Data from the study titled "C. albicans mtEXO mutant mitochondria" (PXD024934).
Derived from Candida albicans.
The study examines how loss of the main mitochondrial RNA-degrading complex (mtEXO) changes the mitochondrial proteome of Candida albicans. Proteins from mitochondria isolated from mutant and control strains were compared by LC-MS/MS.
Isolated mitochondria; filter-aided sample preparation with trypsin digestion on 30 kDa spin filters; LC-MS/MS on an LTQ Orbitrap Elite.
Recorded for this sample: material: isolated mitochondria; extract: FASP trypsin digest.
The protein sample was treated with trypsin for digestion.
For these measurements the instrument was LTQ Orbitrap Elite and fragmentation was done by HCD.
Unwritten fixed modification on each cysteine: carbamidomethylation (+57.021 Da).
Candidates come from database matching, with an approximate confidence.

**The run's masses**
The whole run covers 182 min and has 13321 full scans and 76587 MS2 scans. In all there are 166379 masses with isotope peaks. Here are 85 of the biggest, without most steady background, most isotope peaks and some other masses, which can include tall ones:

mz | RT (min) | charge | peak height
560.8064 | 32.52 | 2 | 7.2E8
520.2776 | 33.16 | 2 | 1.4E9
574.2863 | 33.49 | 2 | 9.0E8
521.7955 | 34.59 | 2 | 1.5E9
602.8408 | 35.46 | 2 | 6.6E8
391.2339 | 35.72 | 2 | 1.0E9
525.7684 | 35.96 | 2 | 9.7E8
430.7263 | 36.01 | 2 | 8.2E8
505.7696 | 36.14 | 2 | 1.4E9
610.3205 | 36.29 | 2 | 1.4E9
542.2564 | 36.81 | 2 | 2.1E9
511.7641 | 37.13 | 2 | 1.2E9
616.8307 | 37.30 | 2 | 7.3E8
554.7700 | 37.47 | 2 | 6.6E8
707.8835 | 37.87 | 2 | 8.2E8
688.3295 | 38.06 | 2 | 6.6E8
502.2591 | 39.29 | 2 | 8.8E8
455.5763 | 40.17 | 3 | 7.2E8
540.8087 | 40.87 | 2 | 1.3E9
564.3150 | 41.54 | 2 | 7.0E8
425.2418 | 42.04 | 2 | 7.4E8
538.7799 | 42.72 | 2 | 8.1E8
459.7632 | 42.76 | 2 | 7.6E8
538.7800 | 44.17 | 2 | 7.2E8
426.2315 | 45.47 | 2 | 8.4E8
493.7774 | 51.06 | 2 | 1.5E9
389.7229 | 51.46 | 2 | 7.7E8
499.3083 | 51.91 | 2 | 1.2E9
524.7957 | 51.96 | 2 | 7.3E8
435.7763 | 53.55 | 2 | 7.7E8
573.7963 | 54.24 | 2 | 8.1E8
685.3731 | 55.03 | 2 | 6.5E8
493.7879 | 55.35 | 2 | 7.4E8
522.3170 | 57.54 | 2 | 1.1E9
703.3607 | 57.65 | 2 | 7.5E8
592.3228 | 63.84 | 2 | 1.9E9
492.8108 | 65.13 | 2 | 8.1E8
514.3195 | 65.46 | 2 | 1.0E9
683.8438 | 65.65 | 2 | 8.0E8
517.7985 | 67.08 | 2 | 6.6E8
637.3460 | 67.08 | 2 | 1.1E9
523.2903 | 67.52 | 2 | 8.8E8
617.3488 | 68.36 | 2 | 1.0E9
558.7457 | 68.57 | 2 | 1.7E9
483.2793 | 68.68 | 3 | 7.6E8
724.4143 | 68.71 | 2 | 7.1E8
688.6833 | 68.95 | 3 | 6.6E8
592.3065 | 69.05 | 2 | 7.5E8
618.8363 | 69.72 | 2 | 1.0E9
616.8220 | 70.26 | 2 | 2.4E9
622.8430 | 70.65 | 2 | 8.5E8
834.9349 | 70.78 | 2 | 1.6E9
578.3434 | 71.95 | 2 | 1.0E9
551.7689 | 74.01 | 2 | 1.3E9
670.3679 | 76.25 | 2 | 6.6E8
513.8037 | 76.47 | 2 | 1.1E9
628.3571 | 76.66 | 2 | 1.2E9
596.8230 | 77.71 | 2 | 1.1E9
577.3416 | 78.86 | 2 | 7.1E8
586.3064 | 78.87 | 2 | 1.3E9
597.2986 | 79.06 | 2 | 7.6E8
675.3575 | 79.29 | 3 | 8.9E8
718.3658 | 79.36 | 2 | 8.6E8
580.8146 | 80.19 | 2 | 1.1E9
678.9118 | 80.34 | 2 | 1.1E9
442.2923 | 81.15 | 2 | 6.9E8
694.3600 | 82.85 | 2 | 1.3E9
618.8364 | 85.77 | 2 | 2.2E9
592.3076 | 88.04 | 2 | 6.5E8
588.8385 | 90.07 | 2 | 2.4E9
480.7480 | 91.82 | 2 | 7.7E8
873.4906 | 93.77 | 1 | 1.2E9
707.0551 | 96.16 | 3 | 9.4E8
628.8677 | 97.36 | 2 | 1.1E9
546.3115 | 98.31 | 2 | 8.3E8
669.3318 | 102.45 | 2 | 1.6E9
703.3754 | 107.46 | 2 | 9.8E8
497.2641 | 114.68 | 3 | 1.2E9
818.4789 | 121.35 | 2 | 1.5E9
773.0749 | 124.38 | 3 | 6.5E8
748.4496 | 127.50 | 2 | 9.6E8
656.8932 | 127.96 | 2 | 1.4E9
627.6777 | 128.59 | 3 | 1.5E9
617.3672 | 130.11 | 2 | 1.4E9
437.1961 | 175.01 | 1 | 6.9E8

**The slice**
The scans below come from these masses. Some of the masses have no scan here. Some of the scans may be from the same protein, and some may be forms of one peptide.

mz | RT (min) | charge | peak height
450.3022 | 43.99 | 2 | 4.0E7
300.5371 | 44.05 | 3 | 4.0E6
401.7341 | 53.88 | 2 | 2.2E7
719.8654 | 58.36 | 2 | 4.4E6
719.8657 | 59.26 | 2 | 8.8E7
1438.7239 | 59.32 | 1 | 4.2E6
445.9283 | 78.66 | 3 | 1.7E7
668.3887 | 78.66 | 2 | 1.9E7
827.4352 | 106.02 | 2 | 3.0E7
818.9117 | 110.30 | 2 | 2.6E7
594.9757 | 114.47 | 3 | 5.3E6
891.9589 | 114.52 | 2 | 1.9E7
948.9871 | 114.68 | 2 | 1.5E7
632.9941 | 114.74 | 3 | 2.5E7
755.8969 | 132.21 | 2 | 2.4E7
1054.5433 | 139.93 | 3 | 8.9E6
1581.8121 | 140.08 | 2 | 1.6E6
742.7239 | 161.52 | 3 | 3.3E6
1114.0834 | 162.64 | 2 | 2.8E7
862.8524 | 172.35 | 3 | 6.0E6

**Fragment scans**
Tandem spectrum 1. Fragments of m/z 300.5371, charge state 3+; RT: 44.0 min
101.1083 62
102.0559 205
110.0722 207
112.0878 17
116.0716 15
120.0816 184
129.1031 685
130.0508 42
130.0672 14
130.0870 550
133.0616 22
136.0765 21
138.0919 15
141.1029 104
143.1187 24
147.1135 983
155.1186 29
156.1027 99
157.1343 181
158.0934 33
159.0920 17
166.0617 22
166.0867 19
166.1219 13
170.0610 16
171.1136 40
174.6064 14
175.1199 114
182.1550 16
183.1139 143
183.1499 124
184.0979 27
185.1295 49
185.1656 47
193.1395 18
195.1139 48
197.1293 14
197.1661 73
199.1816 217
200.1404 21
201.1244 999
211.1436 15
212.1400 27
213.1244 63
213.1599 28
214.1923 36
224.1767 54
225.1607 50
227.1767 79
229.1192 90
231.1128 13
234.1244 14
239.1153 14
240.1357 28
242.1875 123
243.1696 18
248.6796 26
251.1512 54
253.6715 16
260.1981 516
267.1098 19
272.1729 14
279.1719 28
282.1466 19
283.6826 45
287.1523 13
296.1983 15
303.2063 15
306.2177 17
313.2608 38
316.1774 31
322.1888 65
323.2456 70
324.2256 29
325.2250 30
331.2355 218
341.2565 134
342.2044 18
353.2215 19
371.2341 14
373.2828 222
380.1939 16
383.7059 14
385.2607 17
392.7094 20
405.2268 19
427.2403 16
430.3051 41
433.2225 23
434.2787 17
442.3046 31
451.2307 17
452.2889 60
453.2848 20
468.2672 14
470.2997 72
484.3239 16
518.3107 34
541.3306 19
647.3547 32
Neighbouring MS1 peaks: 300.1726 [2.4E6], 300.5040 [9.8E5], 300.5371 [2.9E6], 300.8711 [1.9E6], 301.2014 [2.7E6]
Match: KLVEVALK
Match probability: 99%
From: Malate dehydrogenase (MDH1-3, Q5A5S6)
Peak assignments: 147.11 [y1] | 260.20 [y2] | 331.24 [y3] | 166.12 [y3 2+] | 430.31 [y4] | 242.19 [b2] | 341.26 [b3] | 470.30 [b4] | 129.10 [y1-H2O] | 130.09 [y1-NH3] | 243.17 [y2-NH3] | 224.18 [b2-H2O] | 225.16 [b2-NH3] | 323.25 [b3-H2O] | 452.29 [b4-H2O] | 101.11 [a1] | 214.19 [a2] | 313.26 [a3] | 442.30 [a4] | 342.20 [int. LVE] | 102.06 [Imm-E]

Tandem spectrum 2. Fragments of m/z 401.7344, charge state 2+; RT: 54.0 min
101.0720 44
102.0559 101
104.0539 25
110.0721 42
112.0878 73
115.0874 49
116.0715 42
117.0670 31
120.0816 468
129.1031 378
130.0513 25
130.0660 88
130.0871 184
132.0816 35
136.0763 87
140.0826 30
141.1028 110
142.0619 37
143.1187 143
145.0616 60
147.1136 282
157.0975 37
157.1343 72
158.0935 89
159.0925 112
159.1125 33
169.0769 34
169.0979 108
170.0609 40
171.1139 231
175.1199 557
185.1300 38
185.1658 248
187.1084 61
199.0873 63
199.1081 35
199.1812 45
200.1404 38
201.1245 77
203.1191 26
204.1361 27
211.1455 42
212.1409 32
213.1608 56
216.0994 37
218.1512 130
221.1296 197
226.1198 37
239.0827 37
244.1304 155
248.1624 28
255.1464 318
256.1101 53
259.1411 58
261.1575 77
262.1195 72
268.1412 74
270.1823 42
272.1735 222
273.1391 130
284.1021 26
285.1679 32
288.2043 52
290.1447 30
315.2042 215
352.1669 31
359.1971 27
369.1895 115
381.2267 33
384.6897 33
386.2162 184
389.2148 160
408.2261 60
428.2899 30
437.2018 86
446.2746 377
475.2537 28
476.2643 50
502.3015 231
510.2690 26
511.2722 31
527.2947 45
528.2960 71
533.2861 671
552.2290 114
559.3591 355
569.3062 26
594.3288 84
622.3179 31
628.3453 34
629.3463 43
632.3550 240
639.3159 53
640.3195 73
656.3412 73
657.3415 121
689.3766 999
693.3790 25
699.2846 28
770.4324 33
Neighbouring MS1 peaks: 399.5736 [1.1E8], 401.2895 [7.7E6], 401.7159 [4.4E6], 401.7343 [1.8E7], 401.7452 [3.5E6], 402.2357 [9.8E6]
Match: LGVFNPR
Match probability: 99%
From: Malate dehydrogenase (MDH1-3, Q5A5S6)
Peak assignments: 175.12 [y1] | 272.17 [y2] | 386.22 [y3] | 533.29 [y4] | 632.36 [y5] | 689.38 [y6] | 171.11 [b2] | 270.18 [b3] | 628.35 [b6] | 158.09 [y1-NH3] | 255.15 [y2-NH3] | 369.19 [y3-NH3] | 143.12 [a2] | 112.09 [Imm-R-NH3] | 120.08 [Imm-F]

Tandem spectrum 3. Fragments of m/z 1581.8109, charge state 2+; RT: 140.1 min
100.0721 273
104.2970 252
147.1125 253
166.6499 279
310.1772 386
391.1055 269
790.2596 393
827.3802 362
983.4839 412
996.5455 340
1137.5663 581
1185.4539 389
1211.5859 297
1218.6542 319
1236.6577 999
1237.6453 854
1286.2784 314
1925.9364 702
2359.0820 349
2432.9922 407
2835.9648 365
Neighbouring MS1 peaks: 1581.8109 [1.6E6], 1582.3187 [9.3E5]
Match: ISVIGGHSGDTIVPLINYDAGVGVLSDSDYK as its M+1 isotope
Match probability: 60%
From: Malate dehydrogenase (MDH1-3, Q5A5S6), if the peptide is right
Peak assignments: 147.11 [y1] | 310.18 [y2] | 827.38 [y7] | 983.48 [y9] | 1925.94 [y18] | 1236.66 [b13] | 1218.65 [b13-H2O]

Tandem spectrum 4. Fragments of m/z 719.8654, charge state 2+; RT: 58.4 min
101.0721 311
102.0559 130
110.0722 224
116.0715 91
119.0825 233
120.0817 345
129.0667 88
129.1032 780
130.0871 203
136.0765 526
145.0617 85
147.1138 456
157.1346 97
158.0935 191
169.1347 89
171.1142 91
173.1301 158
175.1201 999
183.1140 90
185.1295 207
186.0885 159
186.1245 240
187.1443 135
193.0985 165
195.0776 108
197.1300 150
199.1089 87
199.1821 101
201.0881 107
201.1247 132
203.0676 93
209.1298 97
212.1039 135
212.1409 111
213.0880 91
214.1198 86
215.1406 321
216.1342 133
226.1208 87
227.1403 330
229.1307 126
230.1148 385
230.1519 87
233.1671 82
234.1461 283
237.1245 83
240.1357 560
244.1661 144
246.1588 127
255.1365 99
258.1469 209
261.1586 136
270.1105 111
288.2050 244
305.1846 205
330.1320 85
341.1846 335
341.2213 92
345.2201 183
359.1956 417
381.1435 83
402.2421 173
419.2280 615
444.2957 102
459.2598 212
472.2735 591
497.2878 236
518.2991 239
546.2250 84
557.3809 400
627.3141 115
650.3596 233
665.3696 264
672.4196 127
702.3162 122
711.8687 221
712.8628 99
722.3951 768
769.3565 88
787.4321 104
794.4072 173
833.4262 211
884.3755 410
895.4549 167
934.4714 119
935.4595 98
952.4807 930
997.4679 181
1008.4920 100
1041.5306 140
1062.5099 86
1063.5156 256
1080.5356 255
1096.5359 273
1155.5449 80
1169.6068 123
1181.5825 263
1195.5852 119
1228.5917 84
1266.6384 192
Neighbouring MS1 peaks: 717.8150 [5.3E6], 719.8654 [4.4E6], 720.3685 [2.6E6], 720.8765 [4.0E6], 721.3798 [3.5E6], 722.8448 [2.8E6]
Match: GSITQGTEFVNASK
Match probability: 99%
From: Malate dehydrogenase (MDH1-3, Q5A5S6)
Peak assignments: 147.11 [y1] | 234.15 [y2] | 305.18 [y3] | 419.23 [y4] | 518.30 [y5] | 665.37 [y6] | 794.41 [y7] | 895.45 [y8] | 952.48 [y9] | 1080.54 [y10] | 1181.58 [y11] | 145.06 [b2] | 258.15 [b3] | 359.20 [b4] | 129.10 [y1-H2O] | 130.09 [y1-NH3] | 216.13 [y2-H2O] | 934.47 [y9-H2O] | 935.46 [y9-NH3] | 1063.52 [y10-NH3] | 240.14 [b3-H2O] | 341.18 [b4-H2O] | 627.31 [b7-H2O] | 230.15 [a3] | 101.07 [Imm-Q] | 102.06 [Imm-E] | 120.08 [Imm-F]

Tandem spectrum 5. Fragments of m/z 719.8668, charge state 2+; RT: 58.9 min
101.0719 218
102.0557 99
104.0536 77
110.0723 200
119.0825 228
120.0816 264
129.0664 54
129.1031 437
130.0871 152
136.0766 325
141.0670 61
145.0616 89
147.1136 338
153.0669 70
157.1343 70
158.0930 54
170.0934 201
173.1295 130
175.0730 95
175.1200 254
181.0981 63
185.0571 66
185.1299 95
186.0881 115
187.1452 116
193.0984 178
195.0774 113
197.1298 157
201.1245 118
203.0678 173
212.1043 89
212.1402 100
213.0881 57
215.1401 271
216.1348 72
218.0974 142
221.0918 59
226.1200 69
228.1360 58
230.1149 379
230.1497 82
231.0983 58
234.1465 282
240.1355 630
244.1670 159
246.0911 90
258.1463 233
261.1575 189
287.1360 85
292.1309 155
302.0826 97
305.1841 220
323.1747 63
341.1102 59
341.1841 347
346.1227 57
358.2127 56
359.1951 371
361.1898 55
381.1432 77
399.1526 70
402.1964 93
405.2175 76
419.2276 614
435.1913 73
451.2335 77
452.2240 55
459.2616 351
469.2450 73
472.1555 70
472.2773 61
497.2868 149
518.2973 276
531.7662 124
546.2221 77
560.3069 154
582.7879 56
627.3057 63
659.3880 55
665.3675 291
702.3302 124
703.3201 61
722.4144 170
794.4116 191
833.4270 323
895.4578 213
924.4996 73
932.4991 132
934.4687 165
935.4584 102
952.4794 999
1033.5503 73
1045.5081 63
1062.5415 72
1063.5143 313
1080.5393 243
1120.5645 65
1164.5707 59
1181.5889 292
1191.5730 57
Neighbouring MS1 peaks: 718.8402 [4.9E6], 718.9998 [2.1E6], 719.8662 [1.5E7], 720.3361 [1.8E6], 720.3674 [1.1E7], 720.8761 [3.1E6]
The same precursor as scan 4. Shared peaks include that scan's y4, y5, y6, y7, y8, y9, y10 and y11.
Match: GSITQGTEFVNASK
Match probability: 99%
From: Malate dehydrogenase (MDH1-3, Q5A5S6)
Peak assignments: 147.11 [y1] | 234.15 [y2] | 305.18 [y3] | 419.23 [y4] | 518.30 [y5] | 665.37 [y6] | 794.41 [y7] | 895.46 [y8] | 952.48 [y9] | 1080.54 [y10] | 1181.59 [y11] | 145.06 [b2] | 258.15 [b3] | 359.20 [b4] | 129.10 [y1-H2O] | 130.09 [y1-NH3] | 216.13 [y2-H2O] | 402.20 [y4-NH3] | 934.47 [y9-H2O] | 935.46 [y9-NH3] | 1063.51 [y10-NH3] | 531.77 [y10-H2O 2+] | 1164.57 [y11-NH3] | 582.79 [y11-NH3 2+] | 240.14 [b3-H2O] | 341.18 [b4-H2O] | 469.25 [b5-H2O] | 230.15 [a3] | 158.09 [int. QG-CO] | 173.13 [int. SI-CO] | 186.09 [int. QG] | 187.15 [int. IT-CO] | 197.13 [int. IT-H2O] | 201.12 [int. SI] | 212.10 [int. TQ-H2O] | 213.09 [int. TE-H2O] | 215.14 [int. IT] | 230.11 [int. TQ] | 231.10 [int. TE] | 287.14 [int. TQG] | 361.19 [int. FVN] | 435.19 [int. GTEF] | 101.07 [Imm-Q] | 102.06 [Imm-E] | 120.08 [Imm-F]

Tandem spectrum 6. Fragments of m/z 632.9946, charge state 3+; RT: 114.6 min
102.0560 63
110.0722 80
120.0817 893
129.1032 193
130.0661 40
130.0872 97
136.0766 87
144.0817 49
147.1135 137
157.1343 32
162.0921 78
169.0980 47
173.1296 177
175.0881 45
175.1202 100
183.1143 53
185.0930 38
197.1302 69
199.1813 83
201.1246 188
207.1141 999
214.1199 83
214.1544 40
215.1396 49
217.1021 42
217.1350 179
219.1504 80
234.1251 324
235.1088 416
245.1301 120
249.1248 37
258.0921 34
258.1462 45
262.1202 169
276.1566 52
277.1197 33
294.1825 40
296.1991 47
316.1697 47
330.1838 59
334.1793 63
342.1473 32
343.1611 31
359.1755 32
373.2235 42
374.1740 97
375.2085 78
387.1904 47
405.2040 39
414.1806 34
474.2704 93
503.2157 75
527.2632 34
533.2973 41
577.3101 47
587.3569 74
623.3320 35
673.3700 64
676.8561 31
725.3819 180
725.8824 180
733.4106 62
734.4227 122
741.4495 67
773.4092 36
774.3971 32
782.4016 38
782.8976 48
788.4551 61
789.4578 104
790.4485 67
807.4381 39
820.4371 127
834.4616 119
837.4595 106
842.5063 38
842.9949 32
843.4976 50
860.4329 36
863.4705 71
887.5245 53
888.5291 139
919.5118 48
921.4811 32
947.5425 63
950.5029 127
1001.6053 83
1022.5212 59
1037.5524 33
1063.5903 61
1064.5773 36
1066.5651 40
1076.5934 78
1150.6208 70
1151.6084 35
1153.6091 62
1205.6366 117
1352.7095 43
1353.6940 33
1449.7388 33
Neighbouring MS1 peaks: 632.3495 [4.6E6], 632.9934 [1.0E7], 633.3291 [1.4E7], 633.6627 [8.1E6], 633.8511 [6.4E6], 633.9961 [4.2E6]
Match: SFVNPFEELTVTKEEK
Match probability: 99%
From: Malate dehydrogenase (MDH1-3, Q5A5S6)
Peak assignments: 147.11 [y1] | 276.16 [y2] | 405.20 [y3] | 533.30 [y4] | 733.41 [y6] | 834.46 [y7] | 947.54 [y8] | 474.27 [y8 2+] | 1076.59 [y9] | 1205.64 [y10] | 1352.71 [y11] | 676.86 [y11 2+] | 1449.74 [y12] | 725.38 [y12 2+] | 782.40 [y13 2+] | 235.11 [b2] | 334.18 [b3] | 129.10 [y1-H2O] | 130.09 [y1-NH3] | 258.15 [y2-H2O] | 130.07 [y2-NH3 2+] | 387.19 [y3-H2O] | 773.41 [y13-H2O 2+] | 217.10 [b2-H2O] | 316.17 [b3-H2O] | 527.26 [b5-H2O] | 207.11 [a2] | 173.13 [int. TV-CO] | 183.11 [int. TV-H2O] | 197.13 [int. LT-H2O] | 201.12 [int. TV] | 214.12 [int. VN] | 215.14 [int. LT] | 217.14 [int. PF-CO] | 245.13 [int. PF] | 249.12 [int. FE-CO] | 277.12 [int. FE] | 359.18 [int. NPF] | 374.17 [int. PFE] | 503.22 [int. PFEE] | 102.06 [Imm-E] | 120.08 [Imm-F] | 725.88 [y12 2+ 13C] | 782.90 [y13 2+ 13C]

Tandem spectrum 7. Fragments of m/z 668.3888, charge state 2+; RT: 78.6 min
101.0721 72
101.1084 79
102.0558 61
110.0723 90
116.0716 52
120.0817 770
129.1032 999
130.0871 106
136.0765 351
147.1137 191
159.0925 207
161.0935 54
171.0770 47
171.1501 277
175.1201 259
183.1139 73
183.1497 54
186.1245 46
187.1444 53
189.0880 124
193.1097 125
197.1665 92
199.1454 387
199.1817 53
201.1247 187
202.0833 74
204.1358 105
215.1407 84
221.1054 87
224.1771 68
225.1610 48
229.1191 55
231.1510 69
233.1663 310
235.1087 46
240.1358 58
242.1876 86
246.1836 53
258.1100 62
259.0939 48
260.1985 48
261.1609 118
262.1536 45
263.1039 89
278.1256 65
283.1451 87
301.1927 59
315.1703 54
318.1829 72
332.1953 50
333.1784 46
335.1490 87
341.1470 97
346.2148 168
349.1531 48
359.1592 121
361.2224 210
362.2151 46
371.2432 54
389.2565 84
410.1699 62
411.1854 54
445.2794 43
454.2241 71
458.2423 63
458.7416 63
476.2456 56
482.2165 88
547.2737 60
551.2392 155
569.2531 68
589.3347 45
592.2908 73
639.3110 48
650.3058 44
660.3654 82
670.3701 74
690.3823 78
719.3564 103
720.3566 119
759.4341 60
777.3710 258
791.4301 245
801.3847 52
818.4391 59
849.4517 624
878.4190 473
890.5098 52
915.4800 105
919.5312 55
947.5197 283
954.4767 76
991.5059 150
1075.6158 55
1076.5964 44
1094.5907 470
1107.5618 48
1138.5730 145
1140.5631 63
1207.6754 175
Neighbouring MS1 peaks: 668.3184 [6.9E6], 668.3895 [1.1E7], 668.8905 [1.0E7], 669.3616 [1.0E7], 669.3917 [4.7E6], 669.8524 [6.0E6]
Match: KLFGVTTLDSVR
Match probability: 99%
From: Malate dehydrogenase (MDH1-3, Q5A5S6)
Peak assignments: 175.12 [y1] | 361.22 [y3] | 476.25 [y4] | 589.33 [y5] | 690.38 [y6] | 791.43 [y7] | 947.52 [y9] | 1094.59 [y10] | 1207.68 [y11] | 242.19 [b2] | 389.26 [b3] | 458.24 [y4-H2O] | 224.18 [b2-H2O] | 225.16 [b2-NH3] | 371.24 [b3-H2O] | 101.11 [a1] | 318.18 [int. LFG] | 120.08 [Imm-F]
Probable second peptide in the scan: VVFITGGAGSICR [z=2] - 199.15 [b2] | 335.15 [y2] | 346.21 [b3] | 592.29 [y5] | 777.37 [y8] | 878.42 [y9] | 991.51 [y10] | 1138.57 [y11]

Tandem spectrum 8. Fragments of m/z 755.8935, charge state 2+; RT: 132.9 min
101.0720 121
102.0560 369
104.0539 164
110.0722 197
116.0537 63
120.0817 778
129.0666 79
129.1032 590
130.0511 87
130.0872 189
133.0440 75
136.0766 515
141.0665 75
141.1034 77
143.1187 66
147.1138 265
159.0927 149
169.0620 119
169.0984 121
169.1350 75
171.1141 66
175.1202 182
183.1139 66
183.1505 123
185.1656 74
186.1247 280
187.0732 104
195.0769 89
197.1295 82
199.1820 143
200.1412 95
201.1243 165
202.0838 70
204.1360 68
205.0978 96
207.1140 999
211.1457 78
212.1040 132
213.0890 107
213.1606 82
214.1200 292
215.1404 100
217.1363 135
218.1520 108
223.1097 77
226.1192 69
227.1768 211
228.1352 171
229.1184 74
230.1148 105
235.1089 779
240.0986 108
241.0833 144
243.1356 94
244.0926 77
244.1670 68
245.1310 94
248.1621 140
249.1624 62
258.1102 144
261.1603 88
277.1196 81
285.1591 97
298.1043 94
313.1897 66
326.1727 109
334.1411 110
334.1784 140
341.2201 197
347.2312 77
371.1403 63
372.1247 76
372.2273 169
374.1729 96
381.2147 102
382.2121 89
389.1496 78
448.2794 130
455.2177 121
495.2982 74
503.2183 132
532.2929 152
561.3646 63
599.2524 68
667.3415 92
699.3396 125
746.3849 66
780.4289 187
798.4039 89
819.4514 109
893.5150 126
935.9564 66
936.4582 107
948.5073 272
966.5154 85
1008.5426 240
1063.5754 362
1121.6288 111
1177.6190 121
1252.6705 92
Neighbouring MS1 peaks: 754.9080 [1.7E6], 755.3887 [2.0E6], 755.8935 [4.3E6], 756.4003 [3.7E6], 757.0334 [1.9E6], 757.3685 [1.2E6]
Against scan 6, the neutral mass is about 386.19 Da lighter. The peaks in common include that scan's b2, b3 and y1. Shifted by that mass, divided by the ion's charge: that scan's y7 to 448.28 (y4 here), y8 to 561.36 (y5 here), y10 to 819.45 (y7 here), y11 to 966.52 (y8 here), y12 2+ to 532.29 (y9 2+ here).
Match: SFVNPFEELTVTK
Match probability: 99%
From: Malate dehydrogenase (MDH1-3, Q5A5S6)
Peak assignments: 147.11 [y1] | 248.16 [y2] | 347.23 [y3] | 448.28 [y4] | 561.36 [y5] | 819.45 [y7] | 966.52 [y8] | 1063.58 [y9] | 532.29 [y9 2+] | 1177.62 [y10] | 235.11 [b2] | 334.18 [b3] | 129.10 [y1-H2O] | 130.09 [y1-NH3] | 948.51 [y8-H2O] | 207.11 [a2] | 374.17 [int. PFE] | 503.22 [int. PFEE] | 102.06 [Imm-E] | 120.08 [Imm-F]

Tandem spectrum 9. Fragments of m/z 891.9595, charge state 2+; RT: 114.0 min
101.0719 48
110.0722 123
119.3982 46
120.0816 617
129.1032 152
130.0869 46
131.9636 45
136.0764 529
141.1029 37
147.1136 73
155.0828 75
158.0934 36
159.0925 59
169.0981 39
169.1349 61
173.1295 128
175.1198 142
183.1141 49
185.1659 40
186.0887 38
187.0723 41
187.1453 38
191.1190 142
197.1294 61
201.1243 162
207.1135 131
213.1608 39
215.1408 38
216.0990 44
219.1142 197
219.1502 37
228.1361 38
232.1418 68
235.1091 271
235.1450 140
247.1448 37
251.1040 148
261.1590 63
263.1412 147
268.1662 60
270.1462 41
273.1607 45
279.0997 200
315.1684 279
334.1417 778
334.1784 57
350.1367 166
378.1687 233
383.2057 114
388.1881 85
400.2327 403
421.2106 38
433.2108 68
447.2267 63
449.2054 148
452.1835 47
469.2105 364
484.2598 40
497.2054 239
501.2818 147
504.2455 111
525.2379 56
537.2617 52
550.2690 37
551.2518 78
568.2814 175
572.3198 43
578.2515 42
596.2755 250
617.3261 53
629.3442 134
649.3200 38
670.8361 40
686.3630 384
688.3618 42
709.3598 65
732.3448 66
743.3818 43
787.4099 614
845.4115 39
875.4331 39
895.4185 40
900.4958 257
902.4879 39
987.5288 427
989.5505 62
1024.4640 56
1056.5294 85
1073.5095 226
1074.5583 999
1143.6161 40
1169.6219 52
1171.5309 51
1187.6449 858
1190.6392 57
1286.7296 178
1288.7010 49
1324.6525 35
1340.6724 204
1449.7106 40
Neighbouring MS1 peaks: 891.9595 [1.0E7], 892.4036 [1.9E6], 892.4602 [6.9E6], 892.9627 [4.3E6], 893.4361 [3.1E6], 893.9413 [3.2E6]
Match: FADYVISSLTGGATPAGR
Match probability: 99%
From: Malate dehydrogenase (MDH1-3, Q5A5S6)
Peak assignments: 175.12 [y1] | 232.14 [y2] | 400.23 [y4] | 501.28 [y5] | 572.32 [y6] | 629.34 [y7] | 686.36 [y8] | 787.41 [y9] | 900.50 [y10] | 987.53 [y11] | 1074.56 [y12] | 1187.64 [y13] | 219.11 [b2] | 334.14 [b3] | 497.21 [b4] | 596.28 [b5] | 709.36 [b6] | 158.09 [y1-NH3] | 383.21 [y4-NH3] | 484.26 [y5-NH3] | 191.12 [a2] | 469.21 [a4] | 568.28 [a5] | 141.10 [int. PA-CO] | 169.10 [int. PA] | 173.13 [int. IS-CO] | 183.11 [int. IS-H2O] | 185.17 [int. VI-CO] | 186.09 [int. GGA] | 187.07 [int. AD] | 187.15 [int. LT-CO] | 197.13 [int. LT-H2O] | 201.12 [int. IS] | 213.16 [int. VI] | 215.14 [int. LT] | 216.10 [int. TGG] | 235.15 [int. YV-CO] | 251.10 [int. DY-CO] | 263.14 [int. YV] | 270.15 [int. ATP] | 279.10 [int. DY] | 350.14 [int. ADY] | 378.17 [int. DYV] | 449.21 [int. ADYV] | 120.08 [Imm-F] | 136.08 [Imm-Y]
Probable second peptide in the scan: YAVYDFEYDIGGGEGK [z=2] - 147.11 [y1] | 235.11 [b2] | 334.18 [b3] | 504.25 [y6] | 617.33 [y7] | 895.42 [y9] | 1024.46 [y10] | 1171.53 [y11]

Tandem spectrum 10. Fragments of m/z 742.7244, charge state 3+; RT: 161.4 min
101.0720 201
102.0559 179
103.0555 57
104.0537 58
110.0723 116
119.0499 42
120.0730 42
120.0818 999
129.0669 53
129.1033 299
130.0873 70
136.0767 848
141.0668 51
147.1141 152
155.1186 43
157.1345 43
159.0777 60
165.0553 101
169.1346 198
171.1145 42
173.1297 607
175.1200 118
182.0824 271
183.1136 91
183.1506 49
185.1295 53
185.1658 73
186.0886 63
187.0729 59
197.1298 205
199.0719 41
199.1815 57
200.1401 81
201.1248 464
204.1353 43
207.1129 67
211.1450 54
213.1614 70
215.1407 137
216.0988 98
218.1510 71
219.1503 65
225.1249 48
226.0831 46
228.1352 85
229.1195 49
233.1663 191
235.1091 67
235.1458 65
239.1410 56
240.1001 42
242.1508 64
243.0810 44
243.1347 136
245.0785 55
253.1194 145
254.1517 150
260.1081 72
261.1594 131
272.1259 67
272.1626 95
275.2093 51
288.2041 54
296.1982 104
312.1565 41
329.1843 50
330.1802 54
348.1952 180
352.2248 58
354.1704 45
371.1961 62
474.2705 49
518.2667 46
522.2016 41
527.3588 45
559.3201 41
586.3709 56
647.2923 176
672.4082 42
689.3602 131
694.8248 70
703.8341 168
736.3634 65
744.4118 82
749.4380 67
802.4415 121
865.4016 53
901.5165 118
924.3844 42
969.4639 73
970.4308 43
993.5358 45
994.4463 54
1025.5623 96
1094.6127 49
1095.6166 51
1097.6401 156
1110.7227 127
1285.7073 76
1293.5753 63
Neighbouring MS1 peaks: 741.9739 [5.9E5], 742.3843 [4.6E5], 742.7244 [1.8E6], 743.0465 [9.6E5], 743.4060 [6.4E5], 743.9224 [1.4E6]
Match: YVDGVDFFSVPVVLSQGEIR
Match probability: 90%
From: Malate dehydrogenase (MDH1-3, Q5A5S6)
Peak assignments: 175.12 [y1] | 288.20 [y2] | 474.27 [y4] | 689.36 [y6] | 802.44 [y7] | 901.52 [y8] | 1097.64 [y10] | 235.15 [a2] | 272.13 [int. VDG] | 296.20 [int. VPV] | 329.18 [int. LSQ] | 371.20 [int. VDGV] | 101.07 [Imm-Q] | 102.06 [Imm-E] | 120.08 [Imm-F] | 136.08 [Imm-Y]

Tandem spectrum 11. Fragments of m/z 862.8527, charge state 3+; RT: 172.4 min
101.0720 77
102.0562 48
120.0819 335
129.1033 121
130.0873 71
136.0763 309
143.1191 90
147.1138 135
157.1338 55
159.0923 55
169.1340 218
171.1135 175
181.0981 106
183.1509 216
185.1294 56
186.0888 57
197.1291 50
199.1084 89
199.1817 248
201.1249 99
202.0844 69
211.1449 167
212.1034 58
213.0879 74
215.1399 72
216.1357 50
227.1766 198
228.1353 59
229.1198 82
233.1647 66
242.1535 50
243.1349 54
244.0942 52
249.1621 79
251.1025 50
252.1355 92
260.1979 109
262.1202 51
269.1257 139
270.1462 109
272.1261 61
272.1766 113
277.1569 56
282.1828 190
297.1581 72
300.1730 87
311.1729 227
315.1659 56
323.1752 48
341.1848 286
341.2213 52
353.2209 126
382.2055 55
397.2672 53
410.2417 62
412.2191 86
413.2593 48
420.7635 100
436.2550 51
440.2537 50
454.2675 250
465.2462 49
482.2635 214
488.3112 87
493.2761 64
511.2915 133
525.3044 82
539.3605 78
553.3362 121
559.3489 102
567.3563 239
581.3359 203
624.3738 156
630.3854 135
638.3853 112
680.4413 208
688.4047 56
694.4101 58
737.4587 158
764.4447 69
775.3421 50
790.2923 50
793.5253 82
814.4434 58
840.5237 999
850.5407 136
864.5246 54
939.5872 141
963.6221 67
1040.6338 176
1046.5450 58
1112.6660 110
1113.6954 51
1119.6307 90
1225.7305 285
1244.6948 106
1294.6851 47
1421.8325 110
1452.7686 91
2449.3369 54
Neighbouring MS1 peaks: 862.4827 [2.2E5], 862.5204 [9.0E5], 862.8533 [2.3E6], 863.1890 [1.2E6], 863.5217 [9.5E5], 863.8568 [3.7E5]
Match: VAPTAAILIISNPVNATVPIAAEVLK as its M+1 isotope
Match probability: 98%
From: Malate dehydrogenase (MDH1-3, Q5A5S6)
Peak assignments: 147.11 [y1] | 260.20 [y2] | 488.31 [y4] | 559.35 [y5] | 630.39 [y6] | 840.52 [y8] | 420.76 [y8 2+] | 939.59 [y9] | 1040.63 [y10] | 1225.73 [y12] | 1421.83 [y14] | 171.11 [b2] | 440.25 [b5] | 511.29 [b6] | 624.37 [b7] | 737.46 [b8] | 850.54 [b9] | 963.62 [b10] | 129.10 [y1-H2O] | 130.09 [y1-NH3] | 493.28 [b6-H2O] | 143.12 [a2] | 252.14 [int. APT-H2O] | 270.15 [int. APT] | 272.13 [int. AAE] | 282.18 [int. PIA] | 297.16 [int. ISN-H2O] | 311.17 [int. NPV] | 315.17 [int. ISN] | 341.18 [int. APTA] | 353.22 [int. PIAA] | 412.22 [int. ISNP] | 454.27 [int. PTAAI] | 482.26 [int. PIAAE] | 567.36 [int. PTAAIL] | 581.34 [int. PIAAEV] | 102.06 [Imm-E]

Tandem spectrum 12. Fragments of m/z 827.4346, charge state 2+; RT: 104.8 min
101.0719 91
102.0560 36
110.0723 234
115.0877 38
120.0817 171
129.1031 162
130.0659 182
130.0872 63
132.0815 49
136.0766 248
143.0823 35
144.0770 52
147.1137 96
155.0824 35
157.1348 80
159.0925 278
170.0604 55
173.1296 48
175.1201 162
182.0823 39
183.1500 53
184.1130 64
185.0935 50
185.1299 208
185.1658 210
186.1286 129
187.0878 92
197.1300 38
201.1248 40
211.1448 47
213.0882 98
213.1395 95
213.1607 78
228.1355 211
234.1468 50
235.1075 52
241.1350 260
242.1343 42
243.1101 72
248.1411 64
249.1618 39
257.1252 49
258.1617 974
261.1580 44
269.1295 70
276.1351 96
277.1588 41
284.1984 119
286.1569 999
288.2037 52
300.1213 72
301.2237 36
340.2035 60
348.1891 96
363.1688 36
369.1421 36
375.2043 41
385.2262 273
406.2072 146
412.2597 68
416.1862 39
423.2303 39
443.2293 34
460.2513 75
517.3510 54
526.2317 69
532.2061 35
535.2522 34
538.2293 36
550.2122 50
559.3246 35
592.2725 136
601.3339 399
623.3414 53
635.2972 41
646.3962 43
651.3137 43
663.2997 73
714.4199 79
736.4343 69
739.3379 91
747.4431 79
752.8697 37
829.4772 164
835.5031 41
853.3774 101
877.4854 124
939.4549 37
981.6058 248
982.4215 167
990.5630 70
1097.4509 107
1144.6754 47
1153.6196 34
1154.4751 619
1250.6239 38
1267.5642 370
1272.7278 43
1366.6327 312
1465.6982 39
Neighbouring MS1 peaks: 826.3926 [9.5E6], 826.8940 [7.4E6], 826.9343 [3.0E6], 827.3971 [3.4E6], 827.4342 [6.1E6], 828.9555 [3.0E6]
Match: IPDSSYIYLPGVSGGK as its M+1 isotope
Match probability: 90%
From: Malate dehydrogenase (MDH1-3, Q5A5S6)
Peak assignments: 147.11 [y1] | 261.16 [y3] | 348.19 [y4] | 601.33 [y7] | 714.42 [y8] | 877.49 [y9] | 990.56 [y10] | 1153.62 [y11] | 211.14 [b2] | 663.30 [b6] | 939.45 [b8] | 129.10 [y1-H2O] | 130.09 [y1-NH3] | 183.15 [a2] | 136.08 [Imm-Y]

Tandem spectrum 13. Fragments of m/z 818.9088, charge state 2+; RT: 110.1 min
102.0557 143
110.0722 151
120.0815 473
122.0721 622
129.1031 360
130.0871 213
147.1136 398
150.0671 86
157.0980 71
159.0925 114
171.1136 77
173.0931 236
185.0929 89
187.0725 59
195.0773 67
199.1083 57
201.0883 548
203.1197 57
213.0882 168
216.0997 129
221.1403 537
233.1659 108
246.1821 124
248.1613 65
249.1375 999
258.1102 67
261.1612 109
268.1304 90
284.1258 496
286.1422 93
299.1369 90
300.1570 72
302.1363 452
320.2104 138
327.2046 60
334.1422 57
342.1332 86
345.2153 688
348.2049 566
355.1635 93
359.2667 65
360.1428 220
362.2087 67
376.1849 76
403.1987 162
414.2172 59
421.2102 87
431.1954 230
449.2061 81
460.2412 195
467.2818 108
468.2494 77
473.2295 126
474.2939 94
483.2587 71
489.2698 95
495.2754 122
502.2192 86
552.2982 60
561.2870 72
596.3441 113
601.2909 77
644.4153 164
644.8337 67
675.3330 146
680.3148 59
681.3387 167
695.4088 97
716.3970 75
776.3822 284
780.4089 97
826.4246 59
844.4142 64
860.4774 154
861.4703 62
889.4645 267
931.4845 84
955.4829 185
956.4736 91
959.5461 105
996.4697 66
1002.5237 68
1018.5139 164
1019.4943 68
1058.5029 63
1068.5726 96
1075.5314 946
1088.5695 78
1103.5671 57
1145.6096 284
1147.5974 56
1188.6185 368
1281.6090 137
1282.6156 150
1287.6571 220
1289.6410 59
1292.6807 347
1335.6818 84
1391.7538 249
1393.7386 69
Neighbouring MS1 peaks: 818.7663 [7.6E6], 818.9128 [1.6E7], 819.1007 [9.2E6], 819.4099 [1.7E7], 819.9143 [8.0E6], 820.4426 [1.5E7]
Match: AETFLGELTNTDPTK
Match probability: 99%
From: Malate dehydrogenase (MDH1-3, Q5A5S6)
Peak assignments: 147.11 [y1] | 248.16 [y2] | 345.22 [y3] | 460.24 [y4] | 561.29 [y5] | 675.33 [y6] | 776.38 [y7] | 889.46 [y8] | 1018.51 [y9] | 1075.53 [y10] | 1188.62 [y11] | 1335.68 [y12] | 201.09 [b2] | 302.14 [b3] | 449.21 [b4] | 129.10 [y1-H2O] | 130.09 [y1-NH3] | 327.20 [y3-H2O] | 284.13 [b3-H2O] | 431.20 [b4-H2O] | 173.09 [a2] | 421.21 [a4] | 300.16 [int. LGE] | 362.21 [int. TFL] | 102.06 [Imm-E] | 120.08 [Imm-F]

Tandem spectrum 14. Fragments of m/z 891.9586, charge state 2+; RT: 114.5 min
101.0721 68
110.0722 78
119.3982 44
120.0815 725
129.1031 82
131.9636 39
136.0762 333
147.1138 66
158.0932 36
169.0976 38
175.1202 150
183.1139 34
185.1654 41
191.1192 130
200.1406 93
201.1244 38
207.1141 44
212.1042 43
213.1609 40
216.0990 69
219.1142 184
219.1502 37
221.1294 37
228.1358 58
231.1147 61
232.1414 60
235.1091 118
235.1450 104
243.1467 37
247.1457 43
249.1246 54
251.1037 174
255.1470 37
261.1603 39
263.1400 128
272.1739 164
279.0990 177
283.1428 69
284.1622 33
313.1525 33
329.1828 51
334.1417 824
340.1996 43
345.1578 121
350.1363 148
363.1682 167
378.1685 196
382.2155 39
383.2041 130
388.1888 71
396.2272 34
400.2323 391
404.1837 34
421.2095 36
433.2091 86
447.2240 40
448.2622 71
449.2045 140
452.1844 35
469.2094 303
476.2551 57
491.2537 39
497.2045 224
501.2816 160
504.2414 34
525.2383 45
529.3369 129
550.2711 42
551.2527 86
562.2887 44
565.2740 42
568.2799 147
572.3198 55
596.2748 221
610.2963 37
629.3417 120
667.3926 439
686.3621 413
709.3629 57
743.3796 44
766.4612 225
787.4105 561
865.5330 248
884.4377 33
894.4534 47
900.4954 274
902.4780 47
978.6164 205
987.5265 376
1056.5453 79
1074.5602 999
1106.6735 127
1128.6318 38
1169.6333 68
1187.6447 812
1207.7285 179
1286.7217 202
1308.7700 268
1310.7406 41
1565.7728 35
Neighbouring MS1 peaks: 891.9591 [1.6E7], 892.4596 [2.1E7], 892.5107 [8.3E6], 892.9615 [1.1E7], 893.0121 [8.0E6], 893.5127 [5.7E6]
Same precursor as scan 9. Recurring here: that scan's y6, y7, y8, y9, y10, y11, y12 and y13.
Match: FADYVISSLTGGATPAGR
Match probability: 99%
From: Malate dehydrogenase (MDH1-3, Q5A5S6)
Peak assignments: 175.12 [y1] | 232.14 [y2] | 400.23 [y4] | 501.28 [y5] | 572.32 [y6] | 629.34 [y7] | 686.36 [y8] | 787.41 [y9] | 900.50 [y10] | 987.53 [y11] | 1074.56 [y12] | 1187.64 [y13] | 1286.72 [y14] | 219.11 [b2] | 334.14 [b3] | 497.20 [b4] | 596.27 [b5] | 709.36 [b6] | 158.09 [y1-NH3] | 383.20 [y4-NH3] | 1056.55 [y12-H2O] | 1169.63 [y13-H2O] | 191.12 [a2] | 469.21 [a4] | 568.28 [a5] | 169.10 [int. PA] | 183.11 [int. IS-H2O] | 185.17 [int. VI-CO] | 201.12 [int. IS] | 213.16 [int. VI] | 216.10 [int. TGG] | 235.15 [int. YV-CO] | 251.10 [int. DY-CO] | 263.14 [int. YV] | 279.10 [int. DY] | 329.18 [int. LTGG] | 350.14 [int. ADY] | 378.17 [int. DYV] | 449.20 [int. ADYV] | 491.25 [int. DYVI] | 120.08 [Imm-F] | 136.08 [Imm-Y]

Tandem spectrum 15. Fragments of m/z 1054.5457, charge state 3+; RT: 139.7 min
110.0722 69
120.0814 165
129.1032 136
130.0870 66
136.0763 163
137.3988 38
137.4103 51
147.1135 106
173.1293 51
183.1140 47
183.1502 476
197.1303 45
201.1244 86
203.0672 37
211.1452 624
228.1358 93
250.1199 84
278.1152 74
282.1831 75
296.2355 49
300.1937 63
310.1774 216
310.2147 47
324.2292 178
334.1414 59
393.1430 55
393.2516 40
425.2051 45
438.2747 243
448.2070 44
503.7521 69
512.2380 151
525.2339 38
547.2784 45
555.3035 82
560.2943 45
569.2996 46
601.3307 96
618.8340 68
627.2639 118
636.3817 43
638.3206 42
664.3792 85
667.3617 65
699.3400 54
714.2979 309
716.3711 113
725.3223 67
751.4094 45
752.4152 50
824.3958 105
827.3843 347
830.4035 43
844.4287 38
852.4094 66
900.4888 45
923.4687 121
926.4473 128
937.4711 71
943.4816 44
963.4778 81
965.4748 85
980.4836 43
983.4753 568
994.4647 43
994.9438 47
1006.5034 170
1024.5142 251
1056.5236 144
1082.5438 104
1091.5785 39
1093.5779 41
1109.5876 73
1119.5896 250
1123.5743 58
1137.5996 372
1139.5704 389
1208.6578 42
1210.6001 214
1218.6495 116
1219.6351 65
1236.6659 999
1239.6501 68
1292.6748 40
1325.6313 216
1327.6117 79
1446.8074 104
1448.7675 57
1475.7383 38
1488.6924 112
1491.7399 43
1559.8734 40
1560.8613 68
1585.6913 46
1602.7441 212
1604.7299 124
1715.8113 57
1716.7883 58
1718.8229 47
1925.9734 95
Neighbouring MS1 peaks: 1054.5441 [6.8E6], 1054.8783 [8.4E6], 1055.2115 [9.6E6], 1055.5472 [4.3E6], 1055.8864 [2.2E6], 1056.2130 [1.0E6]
Match: ISVIGGHSGDTIVPLINYDAGVGVLSDSDYK
Match probability: 99%
From: Malate dehydrogenase (MDH1-3, Q5A5S6)
Peak assignments: 147.11 [y1] | 310.18 [y2] | 425.21 [y3] | 512.24 [y4] | 627.26 [y5] | 714.30 [y6] | 827.38 [y7] | 926.45 [y8] | 983.48 [y9] | 1082.54 [y10] | 1139.57 [y11] | 1210.60 [y12] | 1325.63 [y13] | 1488.69 [y14] | 1602.74 [y15] | 1715.81 [y16] | 1925.97 [y18] | 963.48 [y18 2+] | 201.12 [b2] | 300.19 [b3] | 664.38 [b7] | 751.41 [b8] | 923.47 [b10] | 1024.51 [b11] | 1137.60 [b12] | 569.30 [b12 2+] | 1236.67 [b13] | 618.83 [b13 2+] | 667.36 [b14 2+] | 1446.81 [b15] | 1559.87 [b16] | 129.10 [y1-H2O] | 130.09 [y1-NH3] | 965.47 [y9-H2O] | 1585.69 [y15-NH3] | 183.11 [b2-H2O] | 282.18 [b3-H2O] | 1006.50 [b11-H2O] | 503.75 [b11-H2O 2+] | 1119.59 [b12-H2O] | 560.29 [b12-H2O 2+] | 1218.65 [b13-H2O] | 1109.59 [b23-H2O 2+] | 173.13 [a2] | 636.38 [a7] | 183.15 [int. PL-CO] | 197.13 [int. VP] | 203.07 [int. SD] | 211.15 [int. PL] | 228.14 [int. IN] | 250.12 [int. NY-CO] | 278.12 [int. NY] | 310.21 [int. IVP] | 324.23 [int. PLI] | 393.14 [int. NYD] | 438.27 [int. PLIN] | 110.07 [Imm-H] | 136.08 [Imm-Y]

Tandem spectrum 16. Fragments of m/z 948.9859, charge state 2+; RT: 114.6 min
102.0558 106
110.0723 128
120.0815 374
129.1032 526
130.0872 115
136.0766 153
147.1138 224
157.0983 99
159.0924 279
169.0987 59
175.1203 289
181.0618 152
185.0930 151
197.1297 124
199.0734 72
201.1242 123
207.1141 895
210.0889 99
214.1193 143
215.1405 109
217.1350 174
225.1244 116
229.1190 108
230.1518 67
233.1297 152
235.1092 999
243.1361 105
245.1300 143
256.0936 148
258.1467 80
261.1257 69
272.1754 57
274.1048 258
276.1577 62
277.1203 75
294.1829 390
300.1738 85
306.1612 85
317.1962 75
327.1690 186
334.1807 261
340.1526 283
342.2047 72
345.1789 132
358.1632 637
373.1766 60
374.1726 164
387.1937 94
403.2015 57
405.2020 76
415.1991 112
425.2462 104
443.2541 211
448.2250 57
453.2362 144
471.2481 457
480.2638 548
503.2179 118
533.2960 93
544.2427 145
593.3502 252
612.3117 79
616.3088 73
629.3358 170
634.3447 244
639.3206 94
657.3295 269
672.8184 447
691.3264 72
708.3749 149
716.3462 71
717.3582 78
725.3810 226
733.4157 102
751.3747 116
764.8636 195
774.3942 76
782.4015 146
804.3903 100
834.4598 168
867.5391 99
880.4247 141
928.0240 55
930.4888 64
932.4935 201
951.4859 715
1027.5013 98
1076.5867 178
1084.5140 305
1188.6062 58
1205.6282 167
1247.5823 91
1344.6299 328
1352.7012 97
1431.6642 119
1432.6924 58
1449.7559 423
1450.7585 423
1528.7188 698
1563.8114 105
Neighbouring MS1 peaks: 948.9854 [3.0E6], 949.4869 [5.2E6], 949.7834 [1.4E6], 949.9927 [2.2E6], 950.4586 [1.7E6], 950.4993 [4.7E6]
Same neutral mass as scan 6, in a different charge state and at about the same time. Recurring here: that scan's y6, y7, y9, y10, y11, y12, y12 2+ and y13 2+.
Match: SFVNPFEELTVTKEEK
Match probability: 99%
From: Malate dehydrogenase (MDH1-3, Q5A5S6)
Peak assignments: 147.11 [y1] | 276.16 [y2] | 405.20 [y3] | 533.30 [y4] | 634.34 [y5] | 733.42 [y6] | 834.46 [y7] | 1076.59 [y9] | 1205.63 [y10] | 1352.70 [y11] | 1449.76 [y12] | 725.38 [y12 2+] | 1563.81 [y13] | 782.40 [y13 2+] | 235.11 [b2] | 334.18 [b3] | 448.23 [b4] | 129.10 [y1-H2O] | 130.09 [y1-NH3] | 258.15 [y2-H2O] | 387.19 [y3-H2O] | 1188.61 [y10-NH3] | 207.11 [a2] | 374.17 [int. PFE] | 443.25 [int. ELTV] | 503.22 [int. PFEE] | 102.06 [Imm-E] | 120.08 [Imm-F] | 1450.76 [y12 13C]

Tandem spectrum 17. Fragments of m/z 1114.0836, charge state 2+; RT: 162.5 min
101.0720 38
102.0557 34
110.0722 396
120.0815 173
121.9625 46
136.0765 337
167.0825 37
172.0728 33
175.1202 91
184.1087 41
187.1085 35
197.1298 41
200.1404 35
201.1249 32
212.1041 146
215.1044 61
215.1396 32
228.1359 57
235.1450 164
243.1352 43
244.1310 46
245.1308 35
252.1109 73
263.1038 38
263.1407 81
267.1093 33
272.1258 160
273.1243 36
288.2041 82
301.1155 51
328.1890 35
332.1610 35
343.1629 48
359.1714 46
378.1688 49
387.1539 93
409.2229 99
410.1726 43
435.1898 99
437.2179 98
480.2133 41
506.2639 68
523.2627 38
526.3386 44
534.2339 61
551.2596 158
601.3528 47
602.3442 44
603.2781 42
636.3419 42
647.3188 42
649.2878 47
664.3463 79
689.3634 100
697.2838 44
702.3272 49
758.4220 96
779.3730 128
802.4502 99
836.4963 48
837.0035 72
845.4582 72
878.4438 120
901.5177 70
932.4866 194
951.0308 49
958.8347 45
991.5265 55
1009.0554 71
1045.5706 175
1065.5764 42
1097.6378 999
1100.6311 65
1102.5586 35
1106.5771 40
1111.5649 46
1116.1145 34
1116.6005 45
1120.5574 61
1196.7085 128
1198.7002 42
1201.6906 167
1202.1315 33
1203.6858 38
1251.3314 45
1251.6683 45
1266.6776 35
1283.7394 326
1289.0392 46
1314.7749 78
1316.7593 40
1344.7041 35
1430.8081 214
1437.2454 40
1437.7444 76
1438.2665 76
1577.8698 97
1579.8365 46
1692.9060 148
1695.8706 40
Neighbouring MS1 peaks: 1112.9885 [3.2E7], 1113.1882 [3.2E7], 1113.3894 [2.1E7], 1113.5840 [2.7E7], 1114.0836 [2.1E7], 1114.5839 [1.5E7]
Match: YVDGVDFFSVPVVLSQGEIR as its M+1 isotope
Match probability: 99%
From: Malate dehydrogenase (MDH1-3, Q5A5S6)
Peak assignments: 175.12 [y1] | 288.20 [y2] | 689.36 [y6] | 802.45 [y7] | 901.52 [y8] | 1097.64 [y10] | 1196.71 [y11] | 1283.74 [y12] | 1430.81 [y13] | 1577.87 [y14] | 1692.91 [y15] | 263.14 [b2] | 378.17 [b3] | 435.19 [b4] | 649.29 [b6] | 245.13 [b2-H2O] | 235.15 [a2] | 272.13 [int. VDG] | 387.15 [int. DGVD] | 410.17 [int. DFF] | 101.07 [Imm-Q] | 102.06 [Imm-E] | 120.08 [Imm-F] | 136.08 [Imm-Y]

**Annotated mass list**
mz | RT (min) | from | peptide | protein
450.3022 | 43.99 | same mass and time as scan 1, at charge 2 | KLVEVALK | MDH1-3
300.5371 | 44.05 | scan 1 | KLVEVALK | MDH1-3
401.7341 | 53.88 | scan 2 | LGVFNPR | MDH1-3
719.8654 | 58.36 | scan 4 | GSITQGTEFVNASK | MDH1-3
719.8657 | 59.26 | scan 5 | GSITQGTEFVNASK | MDH1-3
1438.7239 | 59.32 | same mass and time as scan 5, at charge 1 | GSITQGTEFVNASK | MDH1-3
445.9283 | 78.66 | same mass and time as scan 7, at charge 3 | KLFGVTTLDSVR | MDH1-3
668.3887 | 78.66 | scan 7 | KLFGVTTLDSVR | MDH1-3
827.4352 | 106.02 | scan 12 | IPDSSYIYLPGVSGGK as its M+1 isotope | MDH1-3
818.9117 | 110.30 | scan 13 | AETFLGELTNTDPTK | MDH1-3
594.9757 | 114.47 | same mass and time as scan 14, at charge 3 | FADYVISSLTGGATPAGR | MDH1-3
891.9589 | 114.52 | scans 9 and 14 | FADYVISSLTGGATPAGR | MDH1-3
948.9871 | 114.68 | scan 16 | SFVNPFEELTVTKEEK | MDH1-3
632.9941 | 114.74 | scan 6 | SFVNPFEELTVTKEEK | MDH1-3
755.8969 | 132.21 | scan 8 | SFVNPFEELTVTK | MDH1-3
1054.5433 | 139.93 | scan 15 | ISVIGGHSGDTIVPLINYDAGVGVLSDSDYK | MDH1-3
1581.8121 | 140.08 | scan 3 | ISVIGGHSGDTIVPLINYDAGVGVLSDSDYK as its M+1 isotope (uncertain) | MDH1-3, if the peptide is right
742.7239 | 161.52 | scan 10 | YVDGVDFFSVPVVLSQGEIR | MDH1-3
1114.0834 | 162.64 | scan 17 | YVDGVDFFSVPVVLSQGEIR as its M+1 isotope | MDH1-3
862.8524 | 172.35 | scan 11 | VAPTAAILIISNPVNATVPIAAEVLK as its M+1 isotope | MDH1-3

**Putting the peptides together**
- Scans 1, 2, 4, 5, 6, 7, 8, 9, 10, 11, 12, 13, 14, 15, 16 and 17: 12 peptides of Malate dehydrogenase (MDH1-3, Q5A5S6). These scans cover residues 113-138, 140-173, 178-208, 242-275, 281-324 and 328-341 of its 342 residues. Scan 3 may belong here too.